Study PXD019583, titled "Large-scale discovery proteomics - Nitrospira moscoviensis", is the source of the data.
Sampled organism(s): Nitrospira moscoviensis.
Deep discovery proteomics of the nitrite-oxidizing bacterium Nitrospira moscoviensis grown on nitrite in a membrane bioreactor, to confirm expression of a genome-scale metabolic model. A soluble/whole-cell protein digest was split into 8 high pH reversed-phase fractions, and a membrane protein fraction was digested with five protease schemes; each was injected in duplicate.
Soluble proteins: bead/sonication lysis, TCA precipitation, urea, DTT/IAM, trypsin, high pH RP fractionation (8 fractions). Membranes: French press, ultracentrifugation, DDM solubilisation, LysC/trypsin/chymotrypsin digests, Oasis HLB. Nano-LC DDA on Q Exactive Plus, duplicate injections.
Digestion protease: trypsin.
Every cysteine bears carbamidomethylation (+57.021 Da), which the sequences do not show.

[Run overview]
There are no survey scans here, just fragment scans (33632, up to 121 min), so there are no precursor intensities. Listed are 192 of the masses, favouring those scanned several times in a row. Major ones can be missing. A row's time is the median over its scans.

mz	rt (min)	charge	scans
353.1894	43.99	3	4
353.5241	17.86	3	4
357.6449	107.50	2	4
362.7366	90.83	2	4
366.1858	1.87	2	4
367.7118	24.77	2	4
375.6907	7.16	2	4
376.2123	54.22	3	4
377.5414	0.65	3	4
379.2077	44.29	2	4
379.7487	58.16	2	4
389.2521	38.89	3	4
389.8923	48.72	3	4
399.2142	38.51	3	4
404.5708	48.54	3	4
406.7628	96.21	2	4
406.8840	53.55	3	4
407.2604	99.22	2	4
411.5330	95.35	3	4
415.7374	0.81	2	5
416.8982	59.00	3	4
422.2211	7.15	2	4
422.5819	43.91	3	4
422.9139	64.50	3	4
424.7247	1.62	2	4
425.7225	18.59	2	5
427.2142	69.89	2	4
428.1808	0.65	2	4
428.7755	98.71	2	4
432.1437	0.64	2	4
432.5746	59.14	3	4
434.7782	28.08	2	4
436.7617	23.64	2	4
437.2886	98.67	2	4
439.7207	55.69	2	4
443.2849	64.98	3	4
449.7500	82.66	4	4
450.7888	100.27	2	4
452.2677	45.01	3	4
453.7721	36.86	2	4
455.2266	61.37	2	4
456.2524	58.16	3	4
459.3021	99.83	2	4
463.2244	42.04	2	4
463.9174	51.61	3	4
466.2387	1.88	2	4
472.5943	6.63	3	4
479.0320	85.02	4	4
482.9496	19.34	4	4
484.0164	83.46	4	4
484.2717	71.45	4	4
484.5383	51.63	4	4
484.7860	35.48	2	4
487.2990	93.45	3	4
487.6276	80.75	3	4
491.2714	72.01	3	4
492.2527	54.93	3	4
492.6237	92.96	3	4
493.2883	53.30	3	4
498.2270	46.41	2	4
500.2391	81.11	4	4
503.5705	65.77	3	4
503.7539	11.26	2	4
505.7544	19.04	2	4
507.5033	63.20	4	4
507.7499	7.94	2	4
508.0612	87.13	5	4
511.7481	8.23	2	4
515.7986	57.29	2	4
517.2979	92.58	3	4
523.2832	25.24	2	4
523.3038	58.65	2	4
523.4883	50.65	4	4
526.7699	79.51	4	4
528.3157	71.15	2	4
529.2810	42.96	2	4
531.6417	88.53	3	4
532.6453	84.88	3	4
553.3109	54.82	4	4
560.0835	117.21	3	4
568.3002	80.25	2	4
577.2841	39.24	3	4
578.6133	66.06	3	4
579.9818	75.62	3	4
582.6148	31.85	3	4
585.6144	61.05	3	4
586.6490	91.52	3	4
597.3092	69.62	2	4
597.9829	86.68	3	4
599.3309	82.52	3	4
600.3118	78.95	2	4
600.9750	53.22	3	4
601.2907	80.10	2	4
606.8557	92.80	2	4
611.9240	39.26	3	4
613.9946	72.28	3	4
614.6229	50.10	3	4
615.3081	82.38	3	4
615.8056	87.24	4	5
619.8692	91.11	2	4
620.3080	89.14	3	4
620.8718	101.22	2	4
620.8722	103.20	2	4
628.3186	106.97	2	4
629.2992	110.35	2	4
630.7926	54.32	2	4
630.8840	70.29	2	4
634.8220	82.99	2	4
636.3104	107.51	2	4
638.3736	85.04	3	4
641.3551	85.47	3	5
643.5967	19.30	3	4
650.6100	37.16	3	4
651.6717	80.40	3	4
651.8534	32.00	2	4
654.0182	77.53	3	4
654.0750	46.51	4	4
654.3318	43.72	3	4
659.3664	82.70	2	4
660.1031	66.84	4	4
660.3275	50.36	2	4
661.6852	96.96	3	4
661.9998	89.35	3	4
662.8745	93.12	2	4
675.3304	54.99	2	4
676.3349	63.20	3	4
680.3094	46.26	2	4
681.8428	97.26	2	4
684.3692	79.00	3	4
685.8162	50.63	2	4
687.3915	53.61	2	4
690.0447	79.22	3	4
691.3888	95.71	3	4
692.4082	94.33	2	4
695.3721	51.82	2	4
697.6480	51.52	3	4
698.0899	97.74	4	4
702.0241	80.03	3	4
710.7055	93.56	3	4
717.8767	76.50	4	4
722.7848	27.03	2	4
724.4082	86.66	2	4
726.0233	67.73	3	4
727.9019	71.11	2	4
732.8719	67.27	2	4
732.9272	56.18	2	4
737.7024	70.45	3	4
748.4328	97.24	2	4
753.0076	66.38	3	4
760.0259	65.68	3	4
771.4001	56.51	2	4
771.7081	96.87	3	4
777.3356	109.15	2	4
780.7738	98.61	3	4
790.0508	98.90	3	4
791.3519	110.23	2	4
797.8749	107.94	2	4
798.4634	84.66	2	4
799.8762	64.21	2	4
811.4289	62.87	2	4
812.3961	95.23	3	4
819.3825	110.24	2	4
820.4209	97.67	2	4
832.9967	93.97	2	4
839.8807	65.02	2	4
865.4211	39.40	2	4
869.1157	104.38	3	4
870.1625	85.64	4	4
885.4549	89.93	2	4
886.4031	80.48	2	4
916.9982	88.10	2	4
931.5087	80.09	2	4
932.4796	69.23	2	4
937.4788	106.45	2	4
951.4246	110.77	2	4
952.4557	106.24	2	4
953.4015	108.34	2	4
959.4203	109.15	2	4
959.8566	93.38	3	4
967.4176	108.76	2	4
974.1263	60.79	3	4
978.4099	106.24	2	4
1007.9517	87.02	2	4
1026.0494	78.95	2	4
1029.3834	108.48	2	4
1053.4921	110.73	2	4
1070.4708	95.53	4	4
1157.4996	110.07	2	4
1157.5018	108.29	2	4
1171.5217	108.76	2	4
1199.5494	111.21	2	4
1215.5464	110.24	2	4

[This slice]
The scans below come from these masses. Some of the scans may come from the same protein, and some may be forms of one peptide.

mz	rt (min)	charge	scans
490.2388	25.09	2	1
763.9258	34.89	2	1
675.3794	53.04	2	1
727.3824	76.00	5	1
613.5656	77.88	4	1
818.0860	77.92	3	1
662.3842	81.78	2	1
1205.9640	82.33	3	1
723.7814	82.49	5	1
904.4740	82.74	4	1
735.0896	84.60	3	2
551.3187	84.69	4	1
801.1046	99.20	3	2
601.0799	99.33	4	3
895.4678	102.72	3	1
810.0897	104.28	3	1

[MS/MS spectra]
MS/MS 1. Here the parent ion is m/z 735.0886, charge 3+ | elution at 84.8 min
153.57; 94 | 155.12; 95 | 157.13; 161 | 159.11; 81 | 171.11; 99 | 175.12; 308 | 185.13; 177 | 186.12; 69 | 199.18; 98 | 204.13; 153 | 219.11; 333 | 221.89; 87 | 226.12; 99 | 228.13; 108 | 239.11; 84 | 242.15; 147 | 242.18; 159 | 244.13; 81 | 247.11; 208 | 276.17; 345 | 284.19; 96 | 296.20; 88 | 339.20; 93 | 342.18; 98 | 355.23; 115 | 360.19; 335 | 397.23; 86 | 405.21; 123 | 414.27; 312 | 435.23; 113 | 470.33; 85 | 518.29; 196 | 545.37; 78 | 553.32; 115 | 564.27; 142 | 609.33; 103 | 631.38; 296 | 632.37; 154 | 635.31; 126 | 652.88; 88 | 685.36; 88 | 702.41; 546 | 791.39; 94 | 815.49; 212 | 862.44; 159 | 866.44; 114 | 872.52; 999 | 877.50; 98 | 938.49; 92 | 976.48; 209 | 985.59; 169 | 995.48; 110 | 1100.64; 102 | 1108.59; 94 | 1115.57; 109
Fragment matches: {"y1 +R": 175.12, "y2 +T": 276.17, "y3 +E": 405.21, "y4 +L": 518.29, "y5 +L": 631.38, "y6 +A": 702.41, "y7 +L": 815.49, "y8 +G": 872.52, "y9 +L": 985.59, "b2 +LK": 242.18, "b11^2+": 609.33, "int. GLA": 242.15, "int. LGL": 284.19, "int. LNN": 342.18, "int. LGLA": 355.23, "int. PSHL": 435.23, "int. PSHLE": 564.27, "int. PSHLEA": 635.31}
Candidates: {"LKPSHLEALNNLGLALLETR as its M+1 isotope": 0.99}

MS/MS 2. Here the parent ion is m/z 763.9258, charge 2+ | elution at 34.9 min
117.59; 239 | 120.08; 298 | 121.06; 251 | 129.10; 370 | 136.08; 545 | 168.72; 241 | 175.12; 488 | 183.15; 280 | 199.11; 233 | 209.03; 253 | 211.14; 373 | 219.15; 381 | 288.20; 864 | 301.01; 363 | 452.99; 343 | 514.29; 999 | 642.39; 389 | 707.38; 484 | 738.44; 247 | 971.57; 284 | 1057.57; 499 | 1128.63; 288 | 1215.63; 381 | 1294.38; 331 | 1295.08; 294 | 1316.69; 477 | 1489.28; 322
Fragment matches: {"y1 +R": 175.12, "y2 +I": 288.20, "y4 +PE": 514.29, "y5 +K": 642.39, "y10": 1128.63, "y12 +TS": 1316.69, "y13^2+ +P": 707.38, "b2 +LP": 211.14, "y6-NH3": 738.44, "a2": 183.15, "int. PT": 199.11}
Candidates: {"LPTSASNTIKPEIR": 0.99}

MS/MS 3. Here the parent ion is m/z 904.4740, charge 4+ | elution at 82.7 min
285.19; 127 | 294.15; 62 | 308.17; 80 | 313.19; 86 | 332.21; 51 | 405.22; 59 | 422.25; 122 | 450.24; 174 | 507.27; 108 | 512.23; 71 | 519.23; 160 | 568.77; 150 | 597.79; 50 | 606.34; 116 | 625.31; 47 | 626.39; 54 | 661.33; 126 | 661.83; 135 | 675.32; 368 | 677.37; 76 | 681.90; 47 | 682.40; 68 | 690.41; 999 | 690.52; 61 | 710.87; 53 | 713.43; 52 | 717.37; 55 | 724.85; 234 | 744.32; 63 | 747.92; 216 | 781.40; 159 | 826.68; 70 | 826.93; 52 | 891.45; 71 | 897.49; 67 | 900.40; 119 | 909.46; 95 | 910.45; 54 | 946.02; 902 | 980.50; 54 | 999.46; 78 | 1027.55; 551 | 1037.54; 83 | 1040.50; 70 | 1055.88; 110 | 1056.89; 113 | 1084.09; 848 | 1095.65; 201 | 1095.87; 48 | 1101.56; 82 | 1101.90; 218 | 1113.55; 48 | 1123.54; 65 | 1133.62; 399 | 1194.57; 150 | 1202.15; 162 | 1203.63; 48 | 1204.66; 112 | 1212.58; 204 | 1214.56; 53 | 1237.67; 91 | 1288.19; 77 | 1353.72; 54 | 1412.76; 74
Fragment matches: {"y6": 626.39, "y7 +S": 713.43, "y11": 1095.65, "y13^2+ +QR": 690.41, "y14^2+ +D": 747.92, "y17^2+ +ALD": 897.49, "y18^2+ +P": 946.02, "y19^2+ +Y": 1027.55, "y20^2+ +L": 1084.09, "y21^2+ +V": 1133.62, "y22^2+ +H": 1202.15, "y23^2+ +A": 1237.67, "y24^2+ +T": 1288.19, "y25^2+ +M": 1353.72, "y30^3+": 1055.88, "y31^3+ +H": 1101.56, "b4": 313.19, "b5 +H": 450.24, "b6 +G": 507.27, "b7 +V": 606.34, "b8 +A": 677.37, "b10 +TM": 909.46, "b11 +M": 1040.50, "b13 +TA": 1212.58, "b14^2+ +H": 675.32, "b15^2+ +V": 724.85, "b16^2+ +L": 781.40, "y13-NH3^2+": 681.90, "b10-H2O": 891.45, "b12-H2O": 1123.54, "b13-H2O": 1194.57, "b13-H2O^2+": 597.79, "a4": 285.19, "a5": 422.25, "int. VHG": 294.15, "int. AVH": 308.17, "int. PALDD": 512.23, "y13-NH3^2+ 13C": 682.40, "y31^3+ 13C": 1101.90}
Candidates: {"AAAVHGVATMMTAHVLYPALDDQRPATLSPAIIGR": 0.99}

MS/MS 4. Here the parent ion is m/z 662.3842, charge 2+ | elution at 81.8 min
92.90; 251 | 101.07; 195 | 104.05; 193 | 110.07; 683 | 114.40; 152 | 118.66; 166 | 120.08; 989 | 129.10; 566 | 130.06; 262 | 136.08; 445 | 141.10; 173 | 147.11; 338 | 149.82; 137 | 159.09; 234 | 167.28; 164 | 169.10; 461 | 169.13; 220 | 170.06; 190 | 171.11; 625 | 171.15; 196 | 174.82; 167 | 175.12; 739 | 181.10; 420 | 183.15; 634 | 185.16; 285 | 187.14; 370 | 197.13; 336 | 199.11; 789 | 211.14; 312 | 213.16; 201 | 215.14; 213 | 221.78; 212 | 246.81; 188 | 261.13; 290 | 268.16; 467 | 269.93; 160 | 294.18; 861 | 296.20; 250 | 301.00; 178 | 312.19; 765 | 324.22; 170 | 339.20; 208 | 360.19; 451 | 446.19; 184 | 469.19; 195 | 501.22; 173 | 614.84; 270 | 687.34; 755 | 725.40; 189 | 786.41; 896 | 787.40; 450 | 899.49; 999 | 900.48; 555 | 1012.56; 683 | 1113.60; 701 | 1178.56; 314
Fragment matches: {"y1 +R": 175.12, "y5": 687.34, "y6 +V": 786.41, "y7 +L": 899.49, "b2 +IP": 211.14, "b3 +T": 312.19, "b3-H2O": 294.18, "a2": 183.15, "F immonium": 120.08, "Y immonium": 136.08}
Candidates: {"IPTILVTTFYR": 0.99}

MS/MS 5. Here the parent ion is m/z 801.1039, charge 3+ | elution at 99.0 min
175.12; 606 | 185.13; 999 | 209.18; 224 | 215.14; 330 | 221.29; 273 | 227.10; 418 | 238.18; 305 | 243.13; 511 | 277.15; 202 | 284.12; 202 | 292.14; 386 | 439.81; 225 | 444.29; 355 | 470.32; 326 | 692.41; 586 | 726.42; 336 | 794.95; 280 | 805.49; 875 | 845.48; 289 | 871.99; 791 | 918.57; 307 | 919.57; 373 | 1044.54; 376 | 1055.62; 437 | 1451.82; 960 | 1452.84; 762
Fragment matches: {"y1 +R": 175.12, "y6": 692.41, "y7 +L": 805.49, "y8 +L": 918.57, "y9 +H": 1055.62, "y13": 1451.82, "y13^2+": 726.42, "y14^2+ +H": 794.95, "y16^2+ +PG": 871.99, "b2 +LA": 185.13, "int. LE-CO": 215.14, "int. LE": 243.13, "int. PGH": 292.14}
Candidates: {"LALEMTPGHPDALHLLGLLAYR": 0.90}

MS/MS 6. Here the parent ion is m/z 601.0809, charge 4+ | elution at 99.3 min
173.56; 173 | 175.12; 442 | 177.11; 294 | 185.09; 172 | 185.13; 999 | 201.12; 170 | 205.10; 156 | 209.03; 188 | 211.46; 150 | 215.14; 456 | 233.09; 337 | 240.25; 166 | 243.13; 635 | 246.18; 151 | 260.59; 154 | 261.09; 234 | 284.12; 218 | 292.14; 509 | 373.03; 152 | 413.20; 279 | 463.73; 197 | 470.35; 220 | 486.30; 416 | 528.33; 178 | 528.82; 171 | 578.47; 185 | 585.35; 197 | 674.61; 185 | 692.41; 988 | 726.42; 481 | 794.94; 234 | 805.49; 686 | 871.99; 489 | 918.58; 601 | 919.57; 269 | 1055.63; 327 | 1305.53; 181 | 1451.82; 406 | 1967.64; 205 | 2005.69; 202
The same neutral mass as scan 5, at another charge and at about the same time. Shared peaks include that scan's y6, y7, y8, y9, y13, y13^2+, y14^2+ and y16^2+.
Fragment matches: {"y1 +R": 175.12, "y6": 692.41, "y7 +L": 805.49, "y8 +L": 918.58, "y9 +H": 1055.63, "y9^2+": 528.33, "y13": 1451.82, "y13^2+": 726.42, "y14^2+ +H": 794.94, "y16^2+ +PG": 871.99, "b2 +LA": 185.13, "int. MT-CO": 205.10, "int. LE-CO": 215.14, "int. MT": 233.09, "int. LE": 243.13, "int. EM": 261.09, "int. PDA": 284.12, "int. PGH": 292.14}
Candidates: {"LALEMTPGHPDALHLLGLLAYR": 0.90}

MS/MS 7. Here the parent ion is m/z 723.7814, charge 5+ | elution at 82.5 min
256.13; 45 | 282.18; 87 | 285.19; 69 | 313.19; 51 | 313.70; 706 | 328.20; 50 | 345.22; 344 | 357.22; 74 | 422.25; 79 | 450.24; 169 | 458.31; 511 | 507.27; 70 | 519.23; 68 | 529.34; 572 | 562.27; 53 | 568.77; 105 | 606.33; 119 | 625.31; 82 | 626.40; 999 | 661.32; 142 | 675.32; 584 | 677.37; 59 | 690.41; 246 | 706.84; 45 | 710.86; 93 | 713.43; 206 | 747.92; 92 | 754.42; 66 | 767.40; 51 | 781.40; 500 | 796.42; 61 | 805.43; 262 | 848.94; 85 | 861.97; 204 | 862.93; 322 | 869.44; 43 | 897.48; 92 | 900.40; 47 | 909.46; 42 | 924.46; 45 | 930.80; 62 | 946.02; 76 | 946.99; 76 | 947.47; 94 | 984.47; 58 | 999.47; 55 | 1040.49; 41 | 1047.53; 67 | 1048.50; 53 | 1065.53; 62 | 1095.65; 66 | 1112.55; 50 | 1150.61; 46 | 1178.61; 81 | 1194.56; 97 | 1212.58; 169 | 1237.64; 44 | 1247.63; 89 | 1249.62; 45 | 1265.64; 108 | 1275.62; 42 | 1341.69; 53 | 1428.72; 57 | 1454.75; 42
The same neutral mass as scan 3, in a different charge state and at about the same time. Shared peaks include that scan's b14^2+, b16^2+, y6, y7, y11, y13^2+, y14^2+ and y18^2+.
Fragment matches: {"y3 +IGR": 345.22, "y4 +I": 458.31, "y5 +A": 529.34, "y6 +P": 626.40, "y6^2+": 313.70, "y7 +S": 713.43, "y7^2+": 357.22, "y11": 1095.65, "y13^2+ +QR": 690.41, "y14^2+ +D": 747.92, "y15^2+ +D": 805.43, "y16^2+ +L": 861.97, "y18^2+ +PA": 946.02, "b4": 313.19, "b5 +H": 450.24, "b6 +G": 507.27, "b7 +V": 606.33, "b8 +A": 677.37, "b10 +TM": 909.46, "b11 +M": 1040.49, "b13 +TA": 1212.58, "b14^2+ +H": 675.32, "b16^2+ +VL": 781.40, "b17^2+ +Y": 862.93, "y3-NH3": 328.20, "y15-H2O^2+": 796.42, "b12-H2O^2+": 562.27, "b13-H2O": 1194.56, "a4": 285.19, "a5": 422.25, "int. SPA": 256.13, "int. PAL": 282.18}
Candidates: {"AAAVHGVATMMTAHVLYPALDDQRPATLSPAIIGR": 0.99}

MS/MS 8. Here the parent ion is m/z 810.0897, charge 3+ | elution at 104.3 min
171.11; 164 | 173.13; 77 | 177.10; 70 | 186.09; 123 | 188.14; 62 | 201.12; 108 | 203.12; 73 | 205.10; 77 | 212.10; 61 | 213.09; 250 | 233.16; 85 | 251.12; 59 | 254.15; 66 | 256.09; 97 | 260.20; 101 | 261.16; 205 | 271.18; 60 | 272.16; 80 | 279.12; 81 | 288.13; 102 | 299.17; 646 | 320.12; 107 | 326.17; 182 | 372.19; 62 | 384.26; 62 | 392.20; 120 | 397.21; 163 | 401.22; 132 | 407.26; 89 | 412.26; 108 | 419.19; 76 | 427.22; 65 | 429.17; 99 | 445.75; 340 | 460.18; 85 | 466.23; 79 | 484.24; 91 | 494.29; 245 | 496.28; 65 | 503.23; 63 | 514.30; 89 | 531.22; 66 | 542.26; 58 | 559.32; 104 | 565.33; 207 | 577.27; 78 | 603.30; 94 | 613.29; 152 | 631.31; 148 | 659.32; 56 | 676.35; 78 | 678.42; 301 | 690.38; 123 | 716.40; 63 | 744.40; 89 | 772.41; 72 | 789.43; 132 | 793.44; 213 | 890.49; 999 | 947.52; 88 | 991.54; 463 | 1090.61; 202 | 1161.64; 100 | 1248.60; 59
Fragment matches: {"y2 +IK": 260.20, "y3 +F": 407.26, "y4 +S": 494.29, "y5 +A": 565.33, "y6 +L": 678.42, "y7 +D": 793.44, "y8 +P": 890.49, "y8^2+": 445.75, "y9 +T": 991.54, "y9^2+": 496.28, "y10 +V": 1090.61, "y11 +A": 1161.64, "b2 +IG": 171.11, "b3 +Q": 299.17, "b4 +L": 412.26, "b5 +F": 559.32, "b7 +MV": 789.43, "b7-NH3": 772.41, "b12-H2O": 1248.60, "a3": 271.18, "a4": 384.26, "int. VT-CO": 173.13, "int. GF-CO": 177.10, "int. GQ": 186.09, "int. VT": 201.12, "int. GF": 205.10, "int. PD": 213.09, "int. LF-CO": 233.16, "int. FM-CO": 251.12, "int. TAV-H2O": 254.15, "int. LF": 261.16, "int. TAV": 272.16, "int. FM": 279.12, "int. MVG": 288.13, "int. GFD": 320.12, "int. PDL": 326.17, "int. LFM": 392.20, "int. PDLA": 397.21, "int. VGFD": 419.19, "int. PDLAS": 484.24, "int. PDLASF": 631.31}
Candidates: {"IGQLFMVGFDGTAVTPDLASFIK as its M+1 isotope": 0.99}

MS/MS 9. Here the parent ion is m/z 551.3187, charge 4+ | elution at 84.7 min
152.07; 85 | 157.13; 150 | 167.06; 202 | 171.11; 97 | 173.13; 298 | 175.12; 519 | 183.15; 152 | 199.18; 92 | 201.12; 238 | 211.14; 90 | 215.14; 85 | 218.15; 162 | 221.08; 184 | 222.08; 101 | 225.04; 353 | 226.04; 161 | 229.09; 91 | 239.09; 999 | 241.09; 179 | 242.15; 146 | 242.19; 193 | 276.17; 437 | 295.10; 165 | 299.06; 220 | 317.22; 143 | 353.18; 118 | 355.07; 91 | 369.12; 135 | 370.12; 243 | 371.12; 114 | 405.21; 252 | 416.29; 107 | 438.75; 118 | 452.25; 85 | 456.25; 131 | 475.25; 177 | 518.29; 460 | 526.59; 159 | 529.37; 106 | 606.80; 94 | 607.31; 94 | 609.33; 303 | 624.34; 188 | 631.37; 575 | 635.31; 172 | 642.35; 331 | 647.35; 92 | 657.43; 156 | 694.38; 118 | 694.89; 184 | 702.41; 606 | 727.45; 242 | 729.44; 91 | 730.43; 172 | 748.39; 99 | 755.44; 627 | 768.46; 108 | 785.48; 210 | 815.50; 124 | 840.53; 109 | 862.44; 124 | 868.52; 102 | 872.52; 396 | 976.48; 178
Fragment matches: {"y1 +R": 175.12, "y2 +T": 276.17, "y3 +E": 405.21, "y4 +L": 518.29, "y5 +L": 631.37, "y6 +A": 702.41, "y7 +L": 815.50, "y8 +G": 872.52, "b2 +LK": 242.19, "b8^2+": 438.75, "b11^2+ +LNN": 609.33, "b13^2+ +LG": 694.38, "int. GLA": 242.15, "b13^2+ 13C": 694.89}
Candidates: {"LKPSHLEALNNLGLALLETR": 0.99}
Probably co-isolated: ARLDVSLLQQLVVAK/3 at m/z 551.67, with y2 218.15, y3 317.22, y4 416.29, b4 456.25, y5 529.37, b6 642.35, b7 755.44, y7 785.48, b8 868.52

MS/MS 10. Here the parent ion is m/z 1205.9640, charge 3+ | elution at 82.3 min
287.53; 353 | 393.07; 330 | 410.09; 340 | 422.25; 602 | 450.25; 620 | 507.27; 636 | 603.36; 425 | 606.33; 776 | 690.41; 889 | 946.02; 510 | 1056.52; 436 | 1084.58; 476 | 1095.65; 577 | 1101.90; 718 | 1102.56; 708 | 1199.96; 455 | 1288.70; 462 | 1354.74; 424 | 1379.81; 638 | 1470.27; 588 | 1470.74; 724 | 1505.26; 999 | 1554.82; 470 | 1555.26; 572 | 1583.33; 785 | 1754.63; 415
Fragment matches: {"y11": 1095.65, "y13 +QR": 1379.81, "y13^2+": 690.41, "y18^2+": 946.02, "y28^2+": 1505.26, "y29^2+ +V": 1554.82, "y30^2+ +G": 1583.33, "b5": 450.25, "b6 +G": 507.27, "b7 +V": 606.33, "a5": 422.25, "prec-NH3^3+": 1199.96}
Candidates: {"AAAVHGVATMMTAHVLYPALDDQRPATLSPAIIGR as its M+1 isotope": 0.60}

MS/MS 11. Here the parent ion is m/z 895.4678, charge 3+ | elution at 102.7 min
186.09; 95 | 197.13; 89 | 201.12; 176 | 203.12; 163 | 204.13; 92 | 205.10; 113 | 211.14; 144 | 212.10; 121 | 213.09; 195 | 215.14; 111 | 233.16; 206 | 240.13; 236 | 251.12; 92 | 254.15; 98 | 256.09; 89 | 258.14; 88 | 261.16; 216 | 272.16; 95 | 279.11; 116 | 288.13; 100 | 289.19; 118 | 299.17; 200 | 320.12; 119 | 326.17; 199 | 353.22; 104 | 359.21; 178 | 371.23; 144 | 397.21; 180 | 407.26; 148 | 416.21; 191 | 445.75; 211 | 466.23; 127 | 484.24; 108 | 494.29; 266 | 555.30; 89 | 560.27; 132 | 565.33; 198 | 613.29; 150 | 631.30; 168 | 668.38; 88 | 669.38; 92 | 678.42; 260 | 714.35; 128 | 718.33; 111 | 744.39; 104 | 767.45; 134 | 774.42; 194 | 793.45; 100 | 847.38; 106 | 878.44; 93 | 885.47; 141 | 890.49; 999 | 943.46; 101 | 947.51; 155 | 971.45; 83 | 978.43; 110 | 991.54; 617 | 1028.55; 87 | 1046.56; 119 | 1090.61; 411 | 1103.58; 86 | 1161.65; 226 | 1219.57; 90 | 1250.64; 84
Fragment matches: {"y3 +FIK": 407.26, "y3^2+": 204.13, "y4 +S": 494.29, "y5 +A": 565.33, "y6 +L": 678.42, "y7 +D": 793.45, "y8 +P": 890.49, "y8^2+": 445.75, "y9 +T": 991.54, "y10 +V": 1090.61, "y11 +A": 1161.65, "b2 +EK": 258.14, "b3 +I": 371.23, "b6 +GQL": 669.38, "b8 +FM": 947.51, "b9 +V": 1046.56, "b10 +G": 1103.58, "b11 +F": 1250.64, "b2-H2O": 240.13, "b3-H2O": 353.22, "b9-H2O": 1028.55, "int. GQ": 186.09, "int. VT": 201.12, "int. GF": 205.10, "int. PD": 213.09, "int. LF-CO": 233.16, "int. FM-CO": 251.12, "int. TAV-H2O": 254.15, "int. LF": 261.16, "int. TAV": 272.16, "int. FM": 279.11, "int. IGQ": 299.17, "int. GFD": 320.12, "int. PDL": 326.17, "int. PDLA": 397.21, "int. PDLAS": 484.24, "int. PDLASF": 631.30}
Candidates: {"EKIGQLFMVGFDGTAVTPDLASFIK": 0.99}

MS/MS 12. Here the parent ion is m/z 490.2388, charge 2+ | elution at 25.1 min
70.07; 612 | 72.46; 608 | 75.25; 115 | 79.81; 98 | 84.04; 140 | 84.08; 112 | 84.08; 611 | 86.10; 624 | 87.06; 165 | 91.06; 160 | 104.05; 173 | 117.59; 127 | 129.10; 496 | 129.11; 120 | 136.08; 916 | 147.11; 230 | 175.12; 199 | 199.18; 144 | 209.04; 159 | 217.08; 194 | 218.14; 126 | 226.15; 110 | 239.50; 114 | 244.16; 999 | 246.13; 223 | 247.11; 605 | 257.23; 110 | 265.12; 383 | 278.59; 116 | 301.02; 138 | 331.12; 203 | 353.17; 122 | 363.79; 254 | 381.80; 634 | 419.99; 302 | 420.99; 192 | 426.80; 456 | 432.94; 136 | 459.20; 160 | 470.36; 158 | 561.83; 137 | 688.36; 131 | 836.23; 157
Fragment matches: {"y1 +K": 147.11, "y2 +P": 244.16, "y1-H2O": 129.10, "y2-H2O": 226.15, "P immonium": 70.07, "K-NH3 immonium": 84.08, "M immonium": 104.05}
Candidates: {"TMM[+15.9949]VAWPK": 0.75, "TM[+15.9949]MVAWPK": 0.15}

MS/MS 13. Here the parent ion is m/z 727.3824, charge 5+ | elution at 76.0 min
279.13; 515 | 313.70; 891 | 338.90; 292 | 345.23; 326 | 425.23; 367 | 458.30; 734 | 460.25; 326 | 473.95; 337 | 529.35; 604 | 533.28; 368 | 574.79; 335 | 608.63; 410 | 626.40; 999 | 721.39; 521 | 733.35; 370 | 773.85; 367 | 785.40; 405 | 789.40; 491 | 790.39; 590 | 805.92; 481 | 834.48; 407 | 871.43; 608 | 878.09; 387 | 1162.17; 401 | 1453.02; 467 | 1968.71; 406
Fragment matches: {"y3 +IGR": 345.23, "y4 +I": 458.30, "y5 +A": 529.35, "y6 +P": 626.40, "y6^2+": 313.70, "b16^2+": 789.40}
Candidates: {"AAAVHGVATM[+15.9949]MTAHVLYPALDDQRPATLSPAIIGR as its M+2 isotope": 0.30, "AAAVHGVATMM[+15.9949]TAHVLYPALDDQRPATLSPAIIGR as its M+2 isotope": 0.25}

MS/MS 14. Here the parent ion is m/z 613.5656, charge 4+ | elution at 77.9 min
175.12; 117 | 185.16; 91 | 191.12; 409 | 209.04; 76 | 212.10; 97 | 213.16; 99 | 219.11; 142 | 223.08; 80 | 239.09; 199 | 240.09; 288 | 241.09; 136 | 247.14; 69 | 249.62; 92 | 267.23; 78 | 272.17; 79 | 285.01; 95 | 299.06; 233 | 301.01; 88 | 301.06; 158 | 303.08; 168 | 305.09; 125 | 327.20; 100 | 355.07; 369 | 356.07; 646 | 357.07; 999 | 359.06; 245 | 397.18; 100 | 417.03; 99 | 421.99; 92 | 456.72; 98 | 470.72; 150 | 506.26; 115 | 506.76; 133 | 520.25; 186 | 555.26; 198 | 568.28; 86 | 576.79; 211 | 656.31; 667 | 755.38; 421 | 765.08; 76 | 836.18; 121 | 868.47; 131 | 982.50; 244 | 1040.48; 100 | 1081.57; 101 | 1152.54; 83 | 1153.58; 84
Fragment matches: {"y1 +R": 175.12, "y4^2+ +HEG": 249.62, "y5 +G": 555.26, "y6 +T": 656.31, "y7 +V": 755.38, "y8 +L": 868.47, "y9 +N": 982.50, "y10 +V": 1081.57, "b2 +FA": 219.11, "b9^2+": 470.72, "a2": 191.12, "int. LVN": 327.20}
Candidates: {"FAPNTGNHTAFVLVNLVTGHEGR": 0.90}

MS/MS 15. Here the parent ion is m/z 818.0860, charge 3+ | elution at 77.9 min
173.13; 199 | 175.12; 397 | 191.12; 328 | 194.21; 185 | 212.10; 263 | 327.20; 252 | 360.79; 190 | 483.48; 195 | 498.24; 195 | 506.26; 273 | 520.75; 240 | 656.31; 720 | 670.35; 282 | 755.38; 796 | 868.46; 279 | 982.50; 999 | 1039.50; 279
Fragment matches: {"y1 +R": 175.12, "y4 +HEG": 498.24, "y6 +TG": 656.31, "y7 +V": 755.38, "y8 +L": 868.46, "y9 +N": 982.50, "a2": 191.12, "int. PN": 212.10, "int. LVN": 327.20}
Candidates: {"FAPNTGNHTAFVLVNLVTGHEGR as its M+1 isotope": 0.90}

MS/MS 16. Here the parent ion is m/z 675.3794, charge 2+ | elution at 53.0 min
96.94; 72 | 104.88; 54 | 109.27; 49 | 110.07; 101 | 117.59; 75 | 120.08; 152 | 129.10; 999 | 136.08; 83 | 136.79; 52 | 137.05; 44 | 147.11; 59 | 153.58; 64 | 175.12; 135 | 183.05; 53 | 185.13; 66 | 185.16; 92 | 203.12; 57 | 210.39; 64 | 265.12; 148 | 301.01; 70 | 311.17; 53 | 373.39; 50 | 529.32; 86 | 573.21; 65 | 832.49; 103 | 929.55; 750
Fragment matches: {"y1 +R": 175.12, "y8": 832.49, "y9 +P": 929.55, "y10^2+ +K": 529.32, "a2": 265.12, "F immonium": 120.08, "Y immonium": 136.08}
Candidates: {"EYKPGGVILFAR": 0.90}

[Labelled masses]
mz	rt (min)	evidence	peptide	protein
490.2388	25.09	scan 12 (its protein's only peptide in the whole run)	TMM[+15.9949]VAWPK (site uncertain)	Uncharacterized protein (A0A0K2G7J4) (rests on one peptide)
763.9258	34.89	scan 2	LPTSASNTIKPEIR	exbD
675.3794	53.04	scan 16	EYKPGGVILFAR	nagZ
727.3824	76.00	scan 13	AAAVHGVATM[+15.9949]MTAHVLYPALDDQRPATLSPAIIGR as its M+2 isotope (only a guess)	nagZ, if the peptide is right
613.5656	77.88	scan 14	FAPNTGNHTAFVLVNLVTGHEGR	acrB
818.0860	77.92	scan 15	FAPNTGNHTAFVLVNLVTGHEGR as its M+1 isotope	acrB
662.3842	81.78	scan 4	IPTILVTTFYR	acrB
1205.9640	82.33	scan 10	AAAVHGVATMMTAHVLYPALDDQRPATLSPAIIGR as its M+1 isotope (uncertain)	nagZ, if the peptide is right
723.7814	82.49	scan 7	AAAVHGVATMMTAHVLYPALDDQRPATLSPAIIGR	nagZ
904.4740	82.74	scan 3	AAAVHGVATMMTAHVLYPALDDQRPATLSPAIIGR	nagZ
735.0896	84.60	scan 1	LKPSHLEALNNLGLALLETR as its M+1 isotope	Uncharacterized protein (A0A0K2GFA2)
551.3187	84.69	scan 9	LKPSHLEALNNLGLALLETR	Uncharacterized protein (A0A0K2GFA2)
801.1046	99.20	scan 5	LALEMTPGHPDALHLLGLLAYR	Uncharacterized protein (A0A0K2GFA2)
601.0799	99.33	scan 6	LALEMTPGHPDALHLLGLLAYR	Uncharacterized protein (A0A0K2GFA2)
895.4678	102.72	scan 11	EKIGQLFMVGFDGTAVTPDLASFIK	nagZ
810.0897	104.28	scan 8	IGQLFMVGFDGTAVTPDLASFIK as its M+1 isotope	nagZ

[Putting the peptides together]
- Scans 1, 5, 6 and 9: 2 peptides of Uncharacterized protein (NITMOv2_3243, A0A0K2GFA2). These scans cover residues 50-71 and 190-209 of its 565 residues.
- Scans 3, 7, 8, 11 and 16: 4 peptides of Beta-N-acetylglucosaminidase (nagZ, A0A0K2G6R4). These scans cover residues 6-42 and 206-240 of its 367 residues. Scans 10 and 13 may belong here too.
- Scans 4, 14 and 15: 2 peptides of RND-type permease AcrB (acrB, A0A0K2GAM3). These scans cover residues 41-51 and 611-633 of its 1089 residues.